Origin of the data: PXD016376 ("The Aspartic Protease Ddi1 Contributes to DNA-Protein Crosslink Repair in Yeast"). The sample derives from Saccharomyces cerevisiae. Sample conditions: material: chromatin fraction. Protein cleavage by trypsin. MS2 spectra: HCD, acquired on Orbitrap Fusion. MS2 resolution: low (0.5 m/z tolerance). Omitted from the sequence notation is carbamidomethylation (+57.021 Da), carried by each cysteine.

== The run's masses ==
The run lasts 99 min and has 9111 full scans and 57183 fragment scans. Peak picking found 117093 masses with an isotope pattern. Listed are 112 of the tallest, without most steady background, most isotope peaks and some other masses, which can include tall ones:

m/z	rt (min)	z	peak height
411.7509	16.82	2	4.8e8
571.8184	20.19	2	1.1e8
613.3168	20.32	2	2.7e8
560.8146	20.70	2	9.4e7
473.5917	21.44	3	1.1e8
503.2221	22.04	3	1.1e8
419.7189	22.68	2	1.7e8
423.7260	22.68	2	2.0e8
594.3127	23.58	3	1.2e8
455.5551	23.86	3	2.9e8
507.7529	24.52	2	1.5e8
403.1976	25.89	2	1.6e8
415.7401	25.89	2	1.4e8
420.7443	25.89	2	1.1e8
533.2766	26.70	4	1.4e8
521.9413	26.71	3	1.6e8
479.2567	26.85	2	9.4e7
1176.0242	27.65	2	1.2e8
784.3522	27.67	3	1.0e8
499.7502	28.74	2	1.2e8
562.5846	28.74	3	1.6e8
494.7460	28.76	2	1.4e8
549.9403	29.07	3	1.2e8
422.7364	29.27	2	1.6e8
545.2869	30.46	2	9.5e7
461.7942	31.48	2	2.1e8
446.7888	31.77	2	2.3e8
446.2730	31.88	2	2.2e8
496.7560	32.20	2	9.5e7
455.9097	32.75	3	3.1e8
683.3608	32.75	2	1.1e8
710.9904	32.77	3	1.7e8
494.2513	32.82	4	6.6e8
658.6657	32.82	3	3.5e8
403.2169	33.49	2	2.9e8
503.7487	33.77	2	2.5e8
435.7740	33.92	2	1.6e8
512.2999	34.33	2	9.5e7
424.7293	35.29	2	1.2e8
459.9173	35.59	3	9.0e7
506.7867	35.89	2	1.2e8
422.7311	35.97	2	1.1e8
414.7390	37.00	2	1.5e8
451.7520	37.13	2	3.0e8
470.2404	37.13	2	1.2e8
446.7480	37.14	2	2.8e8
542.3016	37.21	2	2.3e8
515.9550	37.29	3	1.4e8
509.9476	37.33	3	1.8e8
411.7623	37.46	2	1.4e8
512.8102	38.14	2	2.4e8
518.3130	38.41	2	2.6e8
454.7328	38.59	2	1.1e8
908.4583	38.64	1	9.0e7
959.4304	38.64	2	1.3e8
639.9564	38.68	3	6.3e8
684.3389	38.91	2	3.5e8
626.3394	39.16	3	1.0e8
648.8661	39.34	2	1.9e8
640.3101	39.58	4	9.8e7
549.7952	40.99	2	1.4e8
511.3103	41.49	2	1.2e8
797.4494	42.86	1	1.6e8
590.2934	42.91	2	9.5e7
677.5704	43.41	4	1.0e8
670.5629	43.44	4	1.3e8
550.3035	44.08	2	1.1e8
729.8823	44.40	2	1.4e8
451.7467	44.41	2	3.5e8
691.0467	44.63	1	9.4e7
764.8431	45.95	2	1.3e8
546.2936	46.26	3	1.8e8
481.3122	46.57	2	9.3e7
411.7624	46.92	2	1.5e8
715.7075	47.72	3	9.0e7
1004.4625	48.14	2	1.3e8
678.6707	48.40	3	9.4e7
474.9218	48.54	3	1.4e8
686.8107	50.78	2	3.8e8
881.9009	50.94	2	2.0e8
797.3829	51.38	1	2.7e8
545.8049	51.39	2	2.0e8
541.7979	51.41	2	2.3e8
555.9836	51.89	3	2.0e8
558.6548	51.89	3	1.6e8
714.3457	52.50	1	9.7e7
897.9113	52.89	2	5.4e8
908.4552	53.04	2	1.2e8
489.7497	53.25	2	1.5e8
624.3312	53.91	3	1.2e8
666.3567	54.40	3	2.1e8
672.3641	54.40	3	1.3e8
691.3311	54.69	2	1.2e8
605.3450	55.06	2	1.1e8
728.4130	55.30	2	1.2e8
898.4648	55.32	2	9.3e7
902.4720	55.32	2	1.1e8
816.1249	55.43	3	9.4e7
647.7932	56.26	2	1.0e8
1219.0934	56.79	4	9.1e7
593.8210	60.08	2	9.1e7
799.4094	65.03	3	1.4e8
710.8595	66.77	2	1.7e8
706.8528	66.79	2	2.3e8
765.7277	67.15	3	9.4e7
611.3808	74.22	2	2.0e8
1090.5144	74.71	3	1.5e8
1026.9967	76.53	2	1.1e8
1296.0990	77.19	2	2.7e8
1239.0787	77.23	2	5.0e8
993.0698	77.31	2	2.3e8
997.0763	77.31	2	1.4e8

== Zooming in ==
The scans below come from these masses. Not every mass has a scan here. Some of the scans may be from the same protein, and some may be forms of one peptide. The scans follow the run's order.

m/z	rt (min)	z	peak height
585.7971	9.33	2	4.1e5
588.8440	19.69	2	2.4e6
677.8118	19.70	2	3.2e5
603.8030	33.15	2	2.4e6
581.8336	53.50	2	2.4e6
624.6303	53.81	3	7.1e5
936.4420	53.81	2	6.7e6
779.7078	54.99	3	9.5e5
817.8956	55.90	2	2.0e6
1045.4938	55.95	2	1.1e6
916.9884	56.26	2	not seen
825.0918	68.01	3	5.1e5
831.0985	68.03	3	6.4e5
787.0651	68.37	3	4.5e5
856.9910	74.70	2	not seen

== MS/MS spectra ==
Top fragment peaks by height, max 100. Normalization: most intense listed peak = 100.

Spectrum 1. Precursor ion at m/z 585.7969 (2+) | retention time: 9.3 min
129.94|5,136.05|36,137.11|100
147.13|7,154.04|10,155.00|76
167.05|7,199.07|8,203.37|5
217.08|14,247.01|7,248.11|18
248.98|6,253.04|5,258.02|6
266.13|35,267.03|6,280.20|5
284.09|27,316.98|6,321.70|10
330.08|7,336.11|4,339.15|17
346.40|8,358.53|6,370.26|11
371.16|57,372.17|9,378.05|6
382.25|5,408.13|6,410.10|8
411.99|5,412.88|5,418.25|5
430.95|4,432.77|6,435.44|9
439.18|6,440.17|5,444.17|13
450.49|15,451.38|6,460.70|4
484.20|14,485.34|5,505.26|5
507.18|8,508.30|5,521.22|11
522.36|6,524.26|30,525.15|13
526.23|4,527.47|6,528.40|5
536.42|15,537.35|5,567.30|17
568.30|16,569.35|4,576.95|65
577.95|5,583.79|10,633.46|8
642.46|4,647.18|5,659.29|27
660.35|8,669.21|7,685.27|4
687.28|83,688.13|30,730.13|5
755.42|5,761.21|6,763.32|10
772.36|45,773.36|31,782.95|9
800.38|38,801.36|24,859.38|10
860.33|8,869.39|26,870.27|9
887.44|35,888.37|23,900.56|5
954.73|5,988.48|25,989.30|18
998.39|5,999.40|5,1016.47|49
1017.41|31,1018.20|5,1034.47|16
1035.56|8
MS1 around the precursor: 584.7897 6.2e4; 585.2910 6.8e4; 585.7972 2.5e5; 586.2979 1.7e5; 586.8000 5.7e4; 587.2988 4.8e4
Assigned peaks:
imm. Y 136.05
y1-18 137.11
y1 155.00
y2-18 266.13
y2 284.09
y3 371.16
y3 13C 372.17
a3 382.25
b3 410.10
b7^2 444.17
y4 484.20
y4 13C 485.34
b4-17 507.18
b4 524.26
b4 13C 525.15
prec-18^2 576.95
a5 659.29
b5-18 669.21
b5 687.28
b5 13C 688.13
b6 800.38
b6 13C 801.36
a7 859.38
b7-18 869.39
b7-18 13C 870.27
b7 887.44
b7 13C 888.37
a8 988.48
b8-18 998.39
b8-17 999.40
b8 1016.47
b8 13C 1017.41
Proposed sequence: R(+10)NENYISEK(+8) [99%]
Protein: Ribosome quality control complex subunit 2 (RQC2, Q12532)

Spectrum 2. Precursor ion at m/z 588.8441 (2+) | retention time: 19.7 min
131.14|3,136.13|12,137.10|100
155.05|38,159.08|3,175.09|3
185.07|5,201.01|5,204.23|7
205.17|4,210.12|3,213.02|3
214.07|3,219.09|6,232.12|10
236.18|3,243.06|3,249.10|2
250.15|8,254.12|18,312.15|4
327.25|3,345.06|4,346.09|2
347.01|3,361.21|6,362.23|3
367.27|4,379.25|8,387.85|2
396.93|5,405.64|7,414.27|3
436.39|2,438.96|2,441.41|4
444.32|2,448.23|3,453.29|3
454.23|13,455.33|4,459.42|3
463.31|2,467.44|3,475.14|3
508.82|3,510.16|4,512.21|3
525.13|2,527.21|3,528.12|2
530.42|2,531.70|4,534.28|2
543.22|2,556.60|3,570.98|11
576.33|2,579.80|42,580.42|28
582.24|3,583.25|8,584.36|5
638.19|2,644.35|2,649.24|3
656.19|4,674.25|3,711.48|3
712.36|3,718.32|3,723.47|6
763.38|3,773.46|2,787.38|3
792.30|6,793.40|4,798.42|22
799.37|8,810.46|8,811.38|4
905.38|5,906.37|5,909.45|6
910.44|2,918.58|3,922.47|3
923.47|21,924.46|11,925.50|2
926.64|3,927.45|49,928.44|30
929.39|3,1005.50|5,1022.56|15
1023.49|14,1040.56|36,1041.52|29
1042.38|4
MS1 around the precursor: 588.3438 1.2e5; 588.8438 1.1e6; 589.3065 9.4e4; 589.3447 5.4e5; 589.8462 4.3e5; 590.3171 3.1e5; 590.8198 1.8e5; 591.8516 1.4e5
Assigned peaks:
y1-18 137.10
y1 155.05
b2-18 232.12
y2-18 236.18
b2 250.15
y2 254.12
b3-18 361.21
y3 367.27
b3 379.25
b4-18 448.23
y4 454.23
y4 13C 455.33
b5-18 576.33
prec-18^2 579.80
y5 583.25
y7 798.42
y7 13C 799.37
b7 810.46
b7 13C 811.38
y8-18 909.45
b8 923.47
b8 13C 924.46
y8 927.45
y8 13C 928.44
b9-17 1005.50
b9 1022.56
y9 1040.56
y9 13C 1041.52
Proposed sequence: K(+8)LESQESLVK(+8) [99%]
Protein: 26S proteasome regulatory subunit RPN5 (RPN5, Q12250)

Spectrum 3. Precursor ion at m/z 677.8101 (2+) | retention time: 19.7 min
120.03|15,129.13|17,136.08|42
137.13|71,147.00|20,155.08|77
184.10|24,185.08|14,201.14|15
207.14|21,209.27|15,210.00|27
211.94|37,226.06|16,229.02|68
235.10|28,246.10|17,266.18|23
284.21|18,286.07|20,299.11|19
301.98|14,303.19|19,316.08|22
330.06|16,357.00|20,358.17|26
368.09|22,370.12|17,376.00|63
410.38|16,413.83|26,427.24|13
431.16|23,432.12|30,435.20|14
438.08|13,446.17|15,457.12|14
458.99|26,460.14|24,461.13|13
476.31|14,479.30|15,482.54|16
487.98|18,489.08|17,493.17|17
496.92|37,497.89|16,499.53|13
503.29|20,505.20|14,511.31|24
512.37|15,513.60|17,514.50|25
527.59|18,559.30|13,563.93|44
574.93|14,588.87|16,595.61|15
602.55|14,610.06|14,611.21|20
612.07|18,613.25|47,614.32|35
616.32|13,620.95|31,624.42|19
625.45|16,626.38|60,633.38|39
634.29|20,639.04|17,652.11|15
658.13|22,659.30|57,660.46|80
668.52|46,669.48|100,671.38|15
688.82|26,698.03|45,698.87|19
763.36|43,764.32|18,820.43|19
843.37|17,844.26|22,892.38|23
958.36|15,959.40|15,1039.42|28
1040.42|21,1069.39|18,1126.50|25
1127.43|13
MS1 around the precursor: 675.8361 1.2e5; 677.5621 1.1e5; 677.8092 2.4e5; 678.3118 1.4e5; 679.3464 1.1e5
Assigned peaks:
imm. F 120.03
y1-18 137.13
y1 155.08
a2 201.14
b2-17 211.94
b2 229.02
y2 284.21
b3-17 299.11
b3 316.08
a4 435.20
b4-17 446.17
y4 511.31
y9^2 563.93
y10^2 620.95
y5 626.38
prec-18^2 668.52
y6 763.36
y6 13C 764.32
b7 844.26
y7 892.38
b8 958.36
y8 1039.42
y8 13C 1040.42
y9 1126.50
y9 13C 1127.43
Proposed sequence: NNSFEHDNLEK(+8) [99%]
Protein: Ribosome quality control complex subunit 2 (RQC2, Q12532)

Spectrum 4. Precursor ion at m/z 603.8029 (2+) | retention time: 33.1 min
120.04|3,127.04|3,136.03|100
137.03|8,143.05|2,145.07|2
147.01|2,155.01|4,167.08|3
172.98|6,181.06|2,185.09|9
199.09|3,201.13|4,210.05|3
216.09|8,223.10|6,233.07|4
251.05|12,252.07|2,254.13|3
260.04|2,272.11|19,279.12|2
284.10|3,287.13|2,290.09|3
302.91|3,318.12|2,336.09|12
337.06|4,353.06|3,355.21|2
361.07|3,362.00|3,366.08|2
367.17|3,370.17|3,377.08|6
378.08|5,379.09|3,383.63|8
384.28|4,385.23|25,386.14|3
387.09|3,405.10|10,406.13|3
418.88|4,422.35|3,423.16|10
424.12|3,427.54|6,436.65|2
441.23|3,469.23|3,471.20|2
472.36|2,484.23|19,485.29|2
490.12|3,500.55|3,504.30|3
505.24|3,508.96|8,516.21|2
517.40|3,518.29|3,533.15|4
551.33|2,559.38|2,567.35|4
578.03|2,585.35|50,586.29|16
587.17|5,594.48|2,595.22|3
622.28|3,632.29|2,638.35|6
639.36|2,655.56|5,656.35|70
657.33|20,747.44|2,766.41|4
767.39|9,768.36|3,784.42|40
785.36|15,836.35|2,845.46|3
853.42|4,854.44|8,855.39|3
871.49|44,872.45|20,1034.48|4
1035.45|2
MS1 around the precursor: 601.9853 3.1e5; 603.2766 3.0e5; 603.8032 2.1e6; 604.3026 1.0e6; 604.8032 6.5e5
Assigned peaks:
imm. Y 136.03
a2 145.07
b2-18 155.01
y1-18 167.08
b2 172.98
y1 185.09
y2-18 254.13
y2 272.11
b3-18 318.12
b3 336.09
y3-18 367.17
y3 385.23
y3 13C 386.14
b4-18 405.10
b4-18 13C 406.13
b4 423.16
b4 13C 424.12
y4 484.23
y4 13C 485.29
b5-18 533.15
y5-18 567.35
y5 585.35
y5 13C 586.29
b6 622.28
y6-18 638.35
y6 656.35
y6 13C 657.33
y7-18 766.41
y7-17 767.39
y7-17 13C 768.36
y7 784.42
y7 13C 785.36
y8-18 853.42
y8-17 854.44
y8-17 13C 855.39
y8 871.49
y8 13C 872.45
y9 1034.48
y9 13C 1035.45
Proposed sequence: GDYSQATVLSR(+10) [99%]
Protein: 26S proteasome regulatory subunit RPN5 (RPN5, Q12250)

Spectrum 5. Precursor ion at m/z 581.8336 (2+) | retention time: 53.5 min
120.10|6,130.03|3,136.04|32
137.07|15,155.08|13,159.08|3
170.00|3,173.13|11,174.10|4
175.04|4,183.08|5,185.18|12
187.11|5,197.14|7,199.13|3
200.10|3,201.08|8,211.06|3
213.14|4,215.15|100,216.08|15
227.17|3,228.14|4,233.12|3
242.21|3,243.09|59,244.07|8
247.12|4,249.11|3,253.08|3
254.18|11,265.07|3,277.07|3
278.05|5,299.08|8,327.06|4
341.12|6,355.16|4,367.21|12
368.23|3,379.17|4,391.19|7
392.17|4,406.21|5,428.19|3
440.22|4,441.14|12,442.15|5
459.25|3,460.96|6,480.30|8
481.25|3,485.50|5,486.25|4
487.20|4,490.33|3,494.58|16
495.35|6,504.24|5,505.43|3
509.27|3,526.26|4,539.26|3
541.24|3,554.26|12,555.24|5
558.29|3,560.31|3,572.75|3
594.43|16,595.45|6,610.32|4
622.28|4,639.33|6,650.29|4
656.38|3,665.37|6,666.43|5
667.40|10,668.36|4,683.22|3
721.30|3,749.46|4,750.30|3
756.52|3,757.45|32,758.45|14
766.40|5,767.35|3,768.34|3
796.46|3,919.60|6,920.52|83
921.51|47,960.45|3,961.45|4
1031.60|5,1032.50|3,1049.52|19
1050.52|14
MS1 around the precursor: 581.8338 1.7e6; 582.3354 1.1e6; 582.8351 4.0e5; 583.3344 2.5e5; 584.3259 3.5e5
Assigned peaks:
imm. Y 136.04
y1 155.08
a2 215.15
b2 243.09
y2 254.18
y3 367.21
y3 13C 368.23
b3 406.21
y4 480.30
y4 13C 481.25
y5 594.43
y5 13C 595.45
b5 683.22
y6 757.45
y6 13C 758.45
y7 920.52
y7 13C 921.51
y8-18 1031.60
y8 1049.52
y8 13C 1050.52
Proposed sequence: LEYYNLLVK(+8) [99%]
Protein: 26S proteasome regulatory subunit RPN5 (RPN5, Q12250)

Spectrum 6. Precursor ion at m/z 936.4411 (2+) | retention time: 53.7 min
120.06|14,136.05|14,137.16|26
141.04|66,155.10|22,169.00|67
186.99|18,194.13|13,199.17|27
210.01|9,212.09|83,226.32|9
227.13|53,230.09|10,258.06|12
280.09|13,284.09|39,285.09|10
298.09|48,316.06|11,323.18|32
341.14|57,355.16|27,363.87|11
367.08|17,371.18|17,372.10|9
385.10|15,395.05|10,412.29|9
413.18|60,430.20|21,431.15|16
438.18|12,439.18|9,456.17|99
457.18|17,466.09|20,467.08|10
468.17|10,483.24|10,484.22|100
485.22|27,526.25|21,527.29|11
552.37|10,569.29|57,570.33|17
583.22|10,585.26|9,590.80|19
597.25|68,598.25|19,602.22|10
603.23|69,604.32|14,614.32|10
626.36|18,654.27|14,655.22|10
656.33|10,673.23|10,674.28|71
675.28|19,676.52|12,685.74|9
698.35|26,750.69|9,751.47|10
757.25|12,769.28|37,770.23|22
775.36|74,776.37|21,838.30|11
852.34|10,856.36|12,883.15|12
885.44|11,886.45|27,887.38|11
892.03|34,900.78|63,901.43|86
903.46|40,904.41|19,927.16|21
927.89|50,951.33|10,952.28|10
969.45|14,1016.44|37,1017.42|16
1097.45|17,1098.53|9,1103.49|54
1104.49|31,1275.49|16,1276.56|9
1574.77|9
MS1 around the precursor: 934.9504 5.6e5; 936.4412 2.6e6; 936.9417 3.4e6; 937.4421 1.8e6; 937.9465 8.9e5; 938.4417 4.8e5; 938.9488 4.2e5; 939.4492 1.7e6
Assigned peaks:
imm. F 120.06
y1-18 137.16
a2 141.04
y1 155.10
b2 169.00
y2-18 194.13
y2 212.09
b3-18 280.09
b3 298.09
y3-18 323.18
y3 341.14
b4 355.16
y4-18 438.18
y4 456.17
y4 13C 457.18
b5-18 466.09
b5 484.22
b5 13C 485.22
y10^2 552.37
a6 569.29
y5-18 585.26
b6 597.25
b6 13C 598.25
y5 603.23
y5 13C 604.32
a7 626.36
b7 654.27
y6 674.28
y6 13C 675.28
b8 769.28
b8 13C 770.23
y7 775.36
y7 13C 776.37
b9-18 838.30
y16^2 852.34
b9 856.36
y17^2 900.78
y8 903.46
y8 13C 904.41
b10-18 951.33
b10 969.45
y9 1016.44
y9 13C 1017.42
b11 1097.45
b11 13C 1098.53
y10 1103.49
y10 13C 1104.49
y12 1275.49
y12 13C 1276.56
y15 1574.77
Proposed sequence: APEGELGDSLQTAFDEGK(+8) [99%]
Protein: Eukaryotic translation initiation factor 5A-1 (HYP2, P23301)

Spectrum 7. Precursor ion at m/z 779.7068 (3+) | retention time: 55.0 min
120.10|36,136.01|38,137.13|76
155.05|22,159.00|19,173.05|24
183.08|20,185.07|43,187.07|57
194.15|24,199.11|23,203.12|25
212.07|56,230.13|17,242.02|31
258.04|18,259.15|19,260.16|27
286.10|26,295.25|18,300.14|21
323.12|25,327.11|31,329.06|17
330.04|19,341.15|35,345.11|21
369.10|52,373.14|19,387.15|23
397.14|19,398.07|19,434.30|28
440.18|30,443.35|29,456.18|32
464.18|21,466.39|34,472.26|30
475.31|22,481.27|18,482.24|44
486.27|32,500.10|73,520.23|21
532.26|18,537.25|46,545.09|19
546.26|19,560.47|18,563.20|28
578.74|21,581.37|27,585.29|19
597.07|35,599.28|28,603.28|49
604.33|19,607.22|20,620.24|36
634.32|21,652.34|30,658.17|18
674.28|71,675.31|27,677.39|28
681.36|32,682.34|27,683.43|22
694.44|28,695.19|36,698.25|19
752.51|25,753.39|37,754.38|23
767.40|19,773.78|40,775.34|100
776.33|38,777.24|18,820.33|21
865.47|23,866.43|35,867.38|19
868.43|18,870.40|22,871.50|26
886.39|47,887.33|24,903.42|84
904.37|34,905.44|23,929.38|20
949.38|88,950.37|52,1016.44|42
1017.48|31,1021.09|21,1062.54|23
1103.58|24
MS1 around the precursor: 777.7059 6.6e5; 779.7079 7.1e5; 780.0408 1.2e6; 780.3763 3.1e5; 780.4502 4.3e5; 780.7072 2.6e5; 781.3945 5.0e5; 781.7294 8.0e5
Compared with scan 6, this peptide measures about 465.23 Da heavier. Recurring here: scan 6's y3, y4, y5, y6, y7, y8, y9 and y10. Shifted by that mass: scan 6's b2 to 634.32 (b6 here), b4 to 820.33 (b8 here), b5 to 949.38 (b9 here), b6 to 1062.54 (b10 here).
Assigned peaks:
imm. F 120.10
y1-18 137.13
y1 155.05
y2-18 194.15
a2 203.12
y2 212.07
y3-18 323.12
b3 330.04
y3 341.15
y4 456.18
b9^2 475.31
b5-17 520.23
b5 537.25
b11^2 560.47
y5-18 585.29
y5 603.28
y5 13C 604.33
b6 634.32
y6 674.28
y6 13C 675.31
y13^2 695.19
prec-18^3 773.78
y7 775.34
y7 13C 776.33
b8 820.33
y8 903.42
y8 13C 904.37
b9 949.38
b9 13C 950.37
y9 1016.44
y9 13C 1017.48
b10 1062.54
y10 1103.58
Proposed sequence: DDVK(+8)APEGELGDSLQTAFDEGK(+8) [99%]
Protein: Eukaryotic translation initiation factor 5A-1 (HYP2, P23301)

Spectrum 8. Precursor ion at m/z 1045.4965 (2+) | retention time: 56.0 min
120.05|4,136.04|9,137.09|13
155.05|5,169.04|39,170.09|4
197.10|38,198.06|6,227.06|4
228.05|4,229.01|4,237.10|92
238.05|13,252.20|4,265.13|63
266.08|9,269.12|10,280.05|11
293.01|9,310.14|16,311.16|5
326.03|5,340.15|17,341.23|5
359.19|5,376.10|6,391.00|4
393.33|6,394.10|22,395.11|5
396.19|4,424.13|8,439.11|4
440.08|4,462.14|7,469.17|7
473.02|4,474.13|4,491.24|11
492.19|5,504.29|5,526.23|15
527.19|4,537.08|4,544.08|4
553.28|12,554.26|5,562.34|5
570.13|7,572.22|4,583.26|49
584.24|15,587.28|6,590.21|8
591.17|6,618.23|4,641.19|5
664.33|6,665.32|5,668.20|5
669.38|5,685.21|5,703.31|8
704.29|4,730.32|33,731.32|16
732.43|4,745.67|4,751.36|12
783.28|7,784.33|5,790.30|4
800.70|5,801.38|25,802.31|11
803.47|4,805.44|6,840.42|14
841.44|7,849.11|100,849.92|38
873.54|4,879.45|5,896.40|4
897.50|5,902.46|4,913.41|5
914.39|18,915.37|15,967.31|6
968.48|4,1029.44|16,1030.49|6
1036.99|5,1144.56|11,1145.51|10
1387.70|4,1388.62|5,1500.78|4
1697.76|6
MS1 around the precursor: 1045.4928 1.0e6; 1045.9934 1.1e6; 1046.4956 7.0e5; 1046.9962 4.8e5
Assigned peaks:
imm. F 120.05
imm. Y 136.04
y1-18 137.09
y1 155.05
a2 237.10
y2-17 252.20
b2 265.13
y2 269.12
y3 340.15
b3-18 376.10
b3 394.10
b3 13C 395.11
y4 469.17
b4 491.24
b4 13C 492.19
y5 526.23
y5 13C 527.19
a5 562.34
b5-18 572.22
y6 583.26
y6 13C 584.24
b5 590.21
b6 703.31
b6 13C 704.29
y7 730.32
y7 13C 731.32
y8-18 783.28
y8 801.38
y8 13C 802.31
y16^2 849.11
y9-18 896.40
y9-17 897.50
y17^2 913.41
y9 914.39
y10 1029.44
y10 13C 1030.49
y11 1144.56
y11 13C 1145.51
y13 1387.70
y14 1500.78
Proposed sequence: TYEPVLNEDDLAFGGEANK(+8) [99%]
Protein: 26S proteasome regulatory subunit RPN5 (RPN5, Q12250)

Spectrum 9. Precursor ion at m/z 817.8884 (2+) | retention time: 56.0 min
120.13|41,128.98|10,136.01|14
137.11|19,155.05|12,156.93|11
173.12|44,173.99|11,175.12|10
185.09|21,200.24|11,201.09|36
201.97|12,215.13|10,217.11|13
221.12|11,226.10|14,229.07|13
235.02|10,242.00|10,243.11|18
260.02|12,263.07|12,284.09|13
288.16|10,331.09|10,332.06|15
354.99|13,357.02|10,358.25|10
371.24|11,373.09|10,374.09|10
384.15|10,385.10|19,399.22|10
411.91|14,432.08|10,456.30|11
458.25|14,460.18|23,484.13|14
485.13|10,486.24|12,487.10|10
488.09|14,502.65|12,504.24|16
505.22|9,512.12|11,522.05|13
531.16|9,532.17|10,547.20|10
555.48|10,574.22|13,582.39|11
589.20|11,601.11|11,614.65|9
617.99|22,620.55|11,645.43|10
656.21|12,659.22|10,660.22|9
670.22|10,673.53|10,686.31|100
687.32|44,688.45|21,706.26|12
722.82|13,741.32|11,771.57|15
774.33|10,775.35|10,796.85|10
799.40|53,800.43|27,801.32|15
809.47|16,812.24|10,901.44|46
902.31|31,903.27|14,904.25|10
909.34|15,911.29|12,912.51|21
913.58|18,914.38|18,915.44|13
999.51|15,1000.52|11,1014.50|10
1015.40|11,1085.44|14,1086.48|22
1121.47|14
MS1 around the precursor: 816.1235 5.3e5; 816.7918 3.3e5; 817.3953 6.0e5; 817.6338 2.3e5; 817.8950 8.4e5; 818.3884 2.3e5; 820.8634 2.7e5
Assigned peaks:
y1 185.09
a2 235.02
b2 263.07
y2 332.06
y4 460.18
b5 522.05
y5 589.20
y6 686.31
y6 13C 687.32
y7 799.40
y7 13C 800.43
y8 912.51
y9 999.51
y9 13C 1000.52
Proposed sequence: FDGSDNSILPEGAFR(+10) [99%]
Protein: Ribosome quality control complex subunit 2 (RQC2, Q12532)

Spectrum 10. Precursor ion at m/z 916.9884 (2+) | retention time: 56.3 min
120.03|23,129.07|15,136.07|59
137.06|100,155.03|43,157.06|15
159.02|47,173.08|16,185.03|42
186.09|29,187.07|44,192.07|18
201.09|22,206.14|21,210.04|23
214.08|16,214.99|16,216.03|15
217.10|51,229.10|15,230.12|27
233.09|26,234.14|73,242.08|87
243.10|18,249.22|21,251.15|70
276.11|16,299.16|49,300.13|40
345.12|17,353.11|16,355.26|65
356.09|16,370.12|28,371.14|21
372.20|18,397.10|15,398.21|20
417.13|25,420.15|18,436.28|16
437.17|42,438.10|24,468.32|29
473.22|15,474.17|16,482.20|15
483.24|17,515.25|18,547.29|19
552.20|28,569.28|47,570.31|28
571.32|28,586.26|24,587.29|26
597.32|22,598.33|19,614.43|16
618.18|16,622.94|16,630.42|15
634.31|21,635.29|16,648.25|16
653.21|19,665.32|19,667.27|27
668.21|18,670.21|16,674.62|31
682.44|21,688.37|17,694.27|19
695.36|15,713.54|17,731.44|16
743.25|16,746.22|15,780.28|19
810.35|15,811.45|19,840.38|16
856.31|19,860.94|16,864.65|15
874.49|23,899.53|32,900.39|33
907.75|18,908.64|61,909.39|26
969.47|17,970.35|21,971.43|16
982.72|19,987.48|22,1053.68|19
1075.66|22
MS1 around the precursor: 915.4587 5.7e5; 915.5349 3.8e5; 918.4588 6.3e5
Assigned peaks:
y1-18 137.06
y1 155.03
imm. W 159.02
b2-18 233.09
b2-17 234.14
y2 242.08
b2 251.15
y3 355.26
y3 13C 356.09
b3-17 420.15
b3 437.17
y4 468.32
b4 552.20
y5 569.28
b5 667.27
y6 682.44
b6 780.28
y9 1053.68
Proposed sequence: NK(+8)WDDLNEQLTLLSK(+8) [99%]
Protein: 26S proteasome regulatory subunit RPN5 (RPN5, Q12250)

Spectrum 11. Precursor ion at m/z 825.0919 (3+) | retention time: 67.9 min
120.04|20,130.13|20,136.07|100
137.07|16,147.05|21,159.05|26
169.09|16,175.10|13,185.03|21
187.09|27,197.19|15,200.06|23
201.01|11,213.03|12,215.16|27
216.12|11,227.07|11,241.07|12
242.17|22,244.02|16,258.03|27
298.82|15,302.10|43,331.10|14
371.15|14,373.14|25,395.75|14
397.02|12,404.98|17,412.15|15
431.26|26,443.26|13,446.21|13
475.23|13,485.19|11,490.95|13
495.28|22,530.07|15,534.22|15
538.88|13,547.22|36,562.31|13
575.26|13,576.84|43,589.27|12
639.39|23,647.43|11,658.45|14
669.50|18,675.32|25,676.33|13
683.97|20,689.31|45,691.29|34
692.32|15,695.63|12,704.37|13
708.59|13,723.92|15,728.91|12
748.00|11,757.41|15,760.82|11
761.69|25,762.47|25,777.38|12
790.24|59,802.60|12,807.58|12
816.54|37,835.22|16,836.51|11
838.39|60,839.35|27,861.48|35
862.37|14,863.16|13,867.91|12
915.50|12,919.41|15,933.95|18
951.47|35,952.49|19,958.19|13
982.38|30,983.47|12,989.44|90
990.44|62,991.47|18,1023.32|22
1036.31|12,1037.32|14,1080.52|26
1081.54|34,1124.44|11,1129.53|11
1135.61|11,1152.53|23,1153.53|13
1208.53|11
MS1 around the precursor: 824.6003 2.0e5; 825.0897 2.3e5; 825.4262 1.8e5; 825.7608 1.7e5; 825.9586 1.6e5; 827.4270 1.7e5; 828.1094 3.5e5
Assigned peaks:
imm. Y 136.07
y1 147.05
y2-18 242.17
y3 331.10
b6^2 395.75
b7^2 or b3-18 431.26
y4 446.21
b8^2 495.28
a4 534.22
y5 547.22
b4 562.31
b9^2 576.84
y6 675.32
y6 13C 676.33
b5 691.29
b5 13C 692.32
b6 790.24
y7 838.39
y7 13C 839.35
b7 861.48
b7 13C 862.37
y8 951.47
y8 13C 952.49
b8 989.44
b8 13C 990.44
y9 1080.52
b9 1152.53
b9 13C 1153.53
y10 1208.53
Proposed sequence: REYLEVAQYLQEIYQTDAIK [99%]
Protein: 26S proteasome regulatory subunit RPN5 (RPN5, Q12250)

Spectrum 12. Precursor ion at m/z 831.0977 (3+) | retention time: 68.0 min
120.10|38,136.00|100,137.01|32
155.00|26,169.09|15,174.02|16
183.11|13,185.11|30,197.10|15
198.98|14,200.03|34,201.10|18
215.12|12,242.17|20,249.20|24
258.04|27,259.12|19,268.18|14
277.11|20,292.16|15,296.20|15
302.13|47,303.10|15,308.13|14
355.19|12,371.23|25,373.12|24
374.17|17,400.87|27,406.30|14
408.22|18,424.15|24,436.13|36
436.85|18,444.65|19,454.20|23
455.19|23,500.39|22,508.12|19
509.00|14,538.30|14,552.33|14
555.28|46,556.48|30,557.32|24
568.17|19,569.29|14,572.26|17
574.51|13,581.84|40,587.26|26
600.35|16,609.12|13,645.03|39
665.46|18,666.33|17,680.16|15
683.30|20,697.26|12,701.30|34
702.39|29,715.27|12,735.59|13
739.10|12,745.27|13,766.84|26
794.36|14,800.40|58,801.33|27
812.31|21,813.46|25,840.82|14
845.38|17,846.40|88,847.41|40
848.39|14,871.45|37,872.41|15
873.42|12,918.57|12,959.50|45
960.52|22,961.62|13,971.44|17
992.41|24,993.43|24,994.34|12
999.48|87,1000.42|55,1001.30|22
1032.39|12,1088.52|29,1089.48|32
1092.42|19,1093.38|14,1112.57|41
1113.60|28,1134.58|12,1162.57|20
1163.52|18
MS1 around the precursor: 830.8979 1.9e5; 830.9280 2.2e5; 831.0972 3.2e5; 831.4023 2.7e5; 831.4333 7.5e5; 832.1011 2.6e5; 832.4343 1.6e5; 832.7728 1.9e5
Assigned peaks:
imm. Y 136.00
y1 155.00
y2 268.18
b2 296.20
b6^2 400.87
b7^2 436.13
y4 454.20
b8^2 500.39
y5-17 538.30
y5 555.28
b4 572.26
b9^2 581.84
y11^2 665.46
y6 683.30
b5 701.30
b12^2 766.84
b6 800.40
b6 13C 801.33
y7 846.40
y7 13C 847.41
b7 871.45
b7 13C 872.41
y8 959.50
a8 971.44
b8 999.48
b8 13C 1000.42
y9 1088.52
b18^2 1112.57
a9 1134.58
b9 1162.57
b9 13C 1163.52
Proposed sequence: R(+10)EYLEVAQYLQEIYQTDAIK(+8) [99%]
Protein: 26S proteasome regulatory subunit RPN5 (RPN5, Q12250)

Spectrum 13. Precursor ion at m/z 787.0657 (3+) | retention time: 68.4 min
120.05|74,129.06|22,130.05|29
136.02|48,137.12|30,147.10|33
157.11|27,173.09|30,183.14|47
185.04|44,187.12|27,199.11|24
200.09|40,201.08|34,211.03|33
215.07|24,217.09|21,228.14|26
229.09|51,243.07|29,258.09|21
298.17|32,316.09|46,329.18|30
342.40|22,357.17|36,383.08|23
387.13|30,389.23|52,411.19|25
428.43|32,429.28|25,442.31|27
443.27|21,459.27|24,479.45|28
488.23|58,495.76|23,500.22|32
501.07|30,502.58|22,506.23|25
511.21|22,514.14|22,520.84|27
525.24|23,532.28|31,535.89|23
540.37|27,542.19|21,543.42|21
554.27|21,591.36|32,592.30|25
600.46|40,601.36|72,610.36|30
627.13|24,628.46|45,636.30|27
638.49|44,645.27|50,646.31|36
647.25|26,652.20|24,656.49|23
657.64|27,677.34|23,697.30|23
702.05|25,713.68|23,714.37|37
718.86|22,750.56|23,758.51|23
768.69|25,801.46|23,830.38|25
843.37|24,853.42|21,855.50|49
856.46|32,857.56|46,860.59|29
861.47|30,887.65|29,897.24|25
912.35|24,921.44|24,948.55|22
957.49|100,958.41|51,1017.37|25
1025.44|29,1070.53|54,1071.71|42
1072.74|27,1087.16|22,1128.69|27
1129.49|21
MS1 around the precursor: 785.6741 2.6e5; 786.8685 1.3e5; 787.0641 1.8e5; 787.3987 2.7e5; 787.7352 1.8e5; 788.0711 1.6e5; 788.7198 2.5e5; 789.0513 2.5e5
Assigned peaks:
y1-18 129.06
y1-17 130.05
y1 147.10
b2-18 211.03
b2 229.09
y2-18 258.09
b3 316.09
y3 389.23
b4-18 411.19
y8^2 479.45
y4 488.23
b5 500.22
y9^2 535.89
y5 601.36
b12^2 645.27
b13^2 702.05
y6 714.37
y8 957.49
y8 13C 958.41
b9 1017.37
y9 1070.53
y9 13C 1071.71
Proposed sequence: IDSLAQNDCNSALDQLLVLEK [99%]
Protein: 26S proteasome regulatory subunit RPN5 (RPN5, Q12250)

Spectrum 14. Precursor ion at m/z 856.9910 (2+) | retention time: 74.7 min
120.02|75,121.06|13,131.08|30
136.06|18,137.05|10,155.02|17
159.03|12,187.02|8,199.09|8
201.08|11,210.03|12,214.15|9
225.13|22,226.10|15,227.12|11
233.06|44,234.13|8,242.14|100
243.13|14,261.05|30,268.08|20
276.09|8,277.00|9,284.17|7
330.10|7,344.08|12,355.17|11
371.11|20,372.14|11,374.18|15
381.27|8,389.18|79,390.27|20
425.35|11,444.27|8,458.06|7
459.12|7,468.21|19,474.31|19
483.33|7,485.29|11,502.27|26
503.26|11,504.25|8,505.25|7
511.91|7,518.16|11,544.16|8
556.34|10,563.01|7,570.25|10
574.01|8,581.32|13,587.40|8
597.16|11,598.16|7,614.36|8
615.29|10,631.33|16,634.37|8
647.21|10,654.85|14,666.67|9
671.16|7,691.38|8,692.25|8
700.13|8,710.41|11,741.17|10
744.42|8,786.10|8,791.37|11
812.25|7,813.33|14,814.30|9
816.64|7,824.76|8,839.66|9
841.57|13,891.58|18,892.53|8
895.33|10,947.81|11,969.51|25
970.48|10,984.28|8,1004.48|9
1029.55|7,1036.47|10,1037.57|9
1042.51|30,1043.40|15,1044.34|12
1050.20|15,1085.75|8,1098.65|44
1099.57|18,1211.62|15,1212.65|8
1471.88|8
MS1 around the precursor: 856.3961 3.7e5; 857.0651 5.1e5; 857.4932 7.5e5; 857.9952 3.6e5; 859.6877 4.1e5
Assigned peaks:
imm. F 120.02
y1 155.02
a2 214.15
b2-17 225.13
b2 242.14
y2 268.08
b3-18 371.11
y3 381.27
b3 389.18
b3 13C 390.27
y4 468.21
a4 474.31
b4-17 or y8^2 485.29
b4 502.27
b4 13C 503.26
y5 581.32
a5 587.40
b5 615.29
y6 710.41
b6 744.42
y7 841.57
y8 969.51
y8 13C 970.48
y9 1098.65
y9 13C 1099.57
y10 1211.62
y10 13C 1212.65
y12 1471.88
Proposed sequence: IQFILEQMELSILK(+8) [99%]
Protein: 26S proteasome regulatory subunit RPN5 (RPN5, Q12250)

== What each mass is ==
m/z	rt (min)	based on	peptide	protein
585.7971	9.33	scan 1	R(+10)NENYISEK(+8)	RQC2
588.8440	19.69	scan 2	K(+8)LESQESLVK(+8)	RPN5
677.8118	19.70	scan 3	NNSFEHDNLEK(+8)	RQC2
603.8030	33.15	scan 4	GDYSQATVLSR(+10)	RPN5
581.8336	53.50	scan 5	LEYYNLLVK(+8)	RPN5
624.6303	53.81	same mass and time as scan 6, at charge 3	APEGELGDSLQTAFDEGK(+8)	HYP2
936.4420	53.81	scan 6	APEGELGDSLQTAFDEGK(+8)	HYP2
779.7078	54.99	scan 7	DDVK(+8)APEGELGDSLQTAFDEGK(+8)	HYP2
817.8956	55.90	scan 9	FDGSDNSILPEGAFR(+10)	RQC2
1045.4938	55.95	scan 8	TYEPVLNEDDLAFGGEANK(+8)	RPN5
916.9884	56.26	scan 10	NK(+8)WDDLNEQLTLLSK(+8)	RPN5
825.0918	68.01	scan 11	REYLEVAQYLQEIYQTDAIK	RPN5
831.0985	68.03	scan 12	R(+10)EYLEVAQYLQEIYQTDAIK(+8)	RPN5
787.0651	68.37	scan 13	IDSLAQNDCNSALDQLLVLEK	RPN5
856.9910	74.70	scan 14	IQFILEQMELSILK(+8)	RPN5

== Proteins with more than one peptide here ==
- Scans 1, 3 and 9: 3 peptides of Ribosome quality control complex subunit 2 (RQC2, Q12532). These scans cover residues 289-297, 668-682 and 778-788 of its 1038 residues.
- Scans 2, 4, 5, 8, 10, 11, 12, 13 and 14: 8 peptides of 26S proteasome regulatory subunit RPN5 (RPN5, Q12250). These scans cover residues 24-44, 70-84, 177-201, 218-226, 232-251, 292-301 and 317-335 of its 445 residues.
- Scans 6 and 7: 2 peptides of Eukaryotic translation initiation factor 5A-1 (HYP2, P23301). These scans cover residues 111-132 of its 157 residues.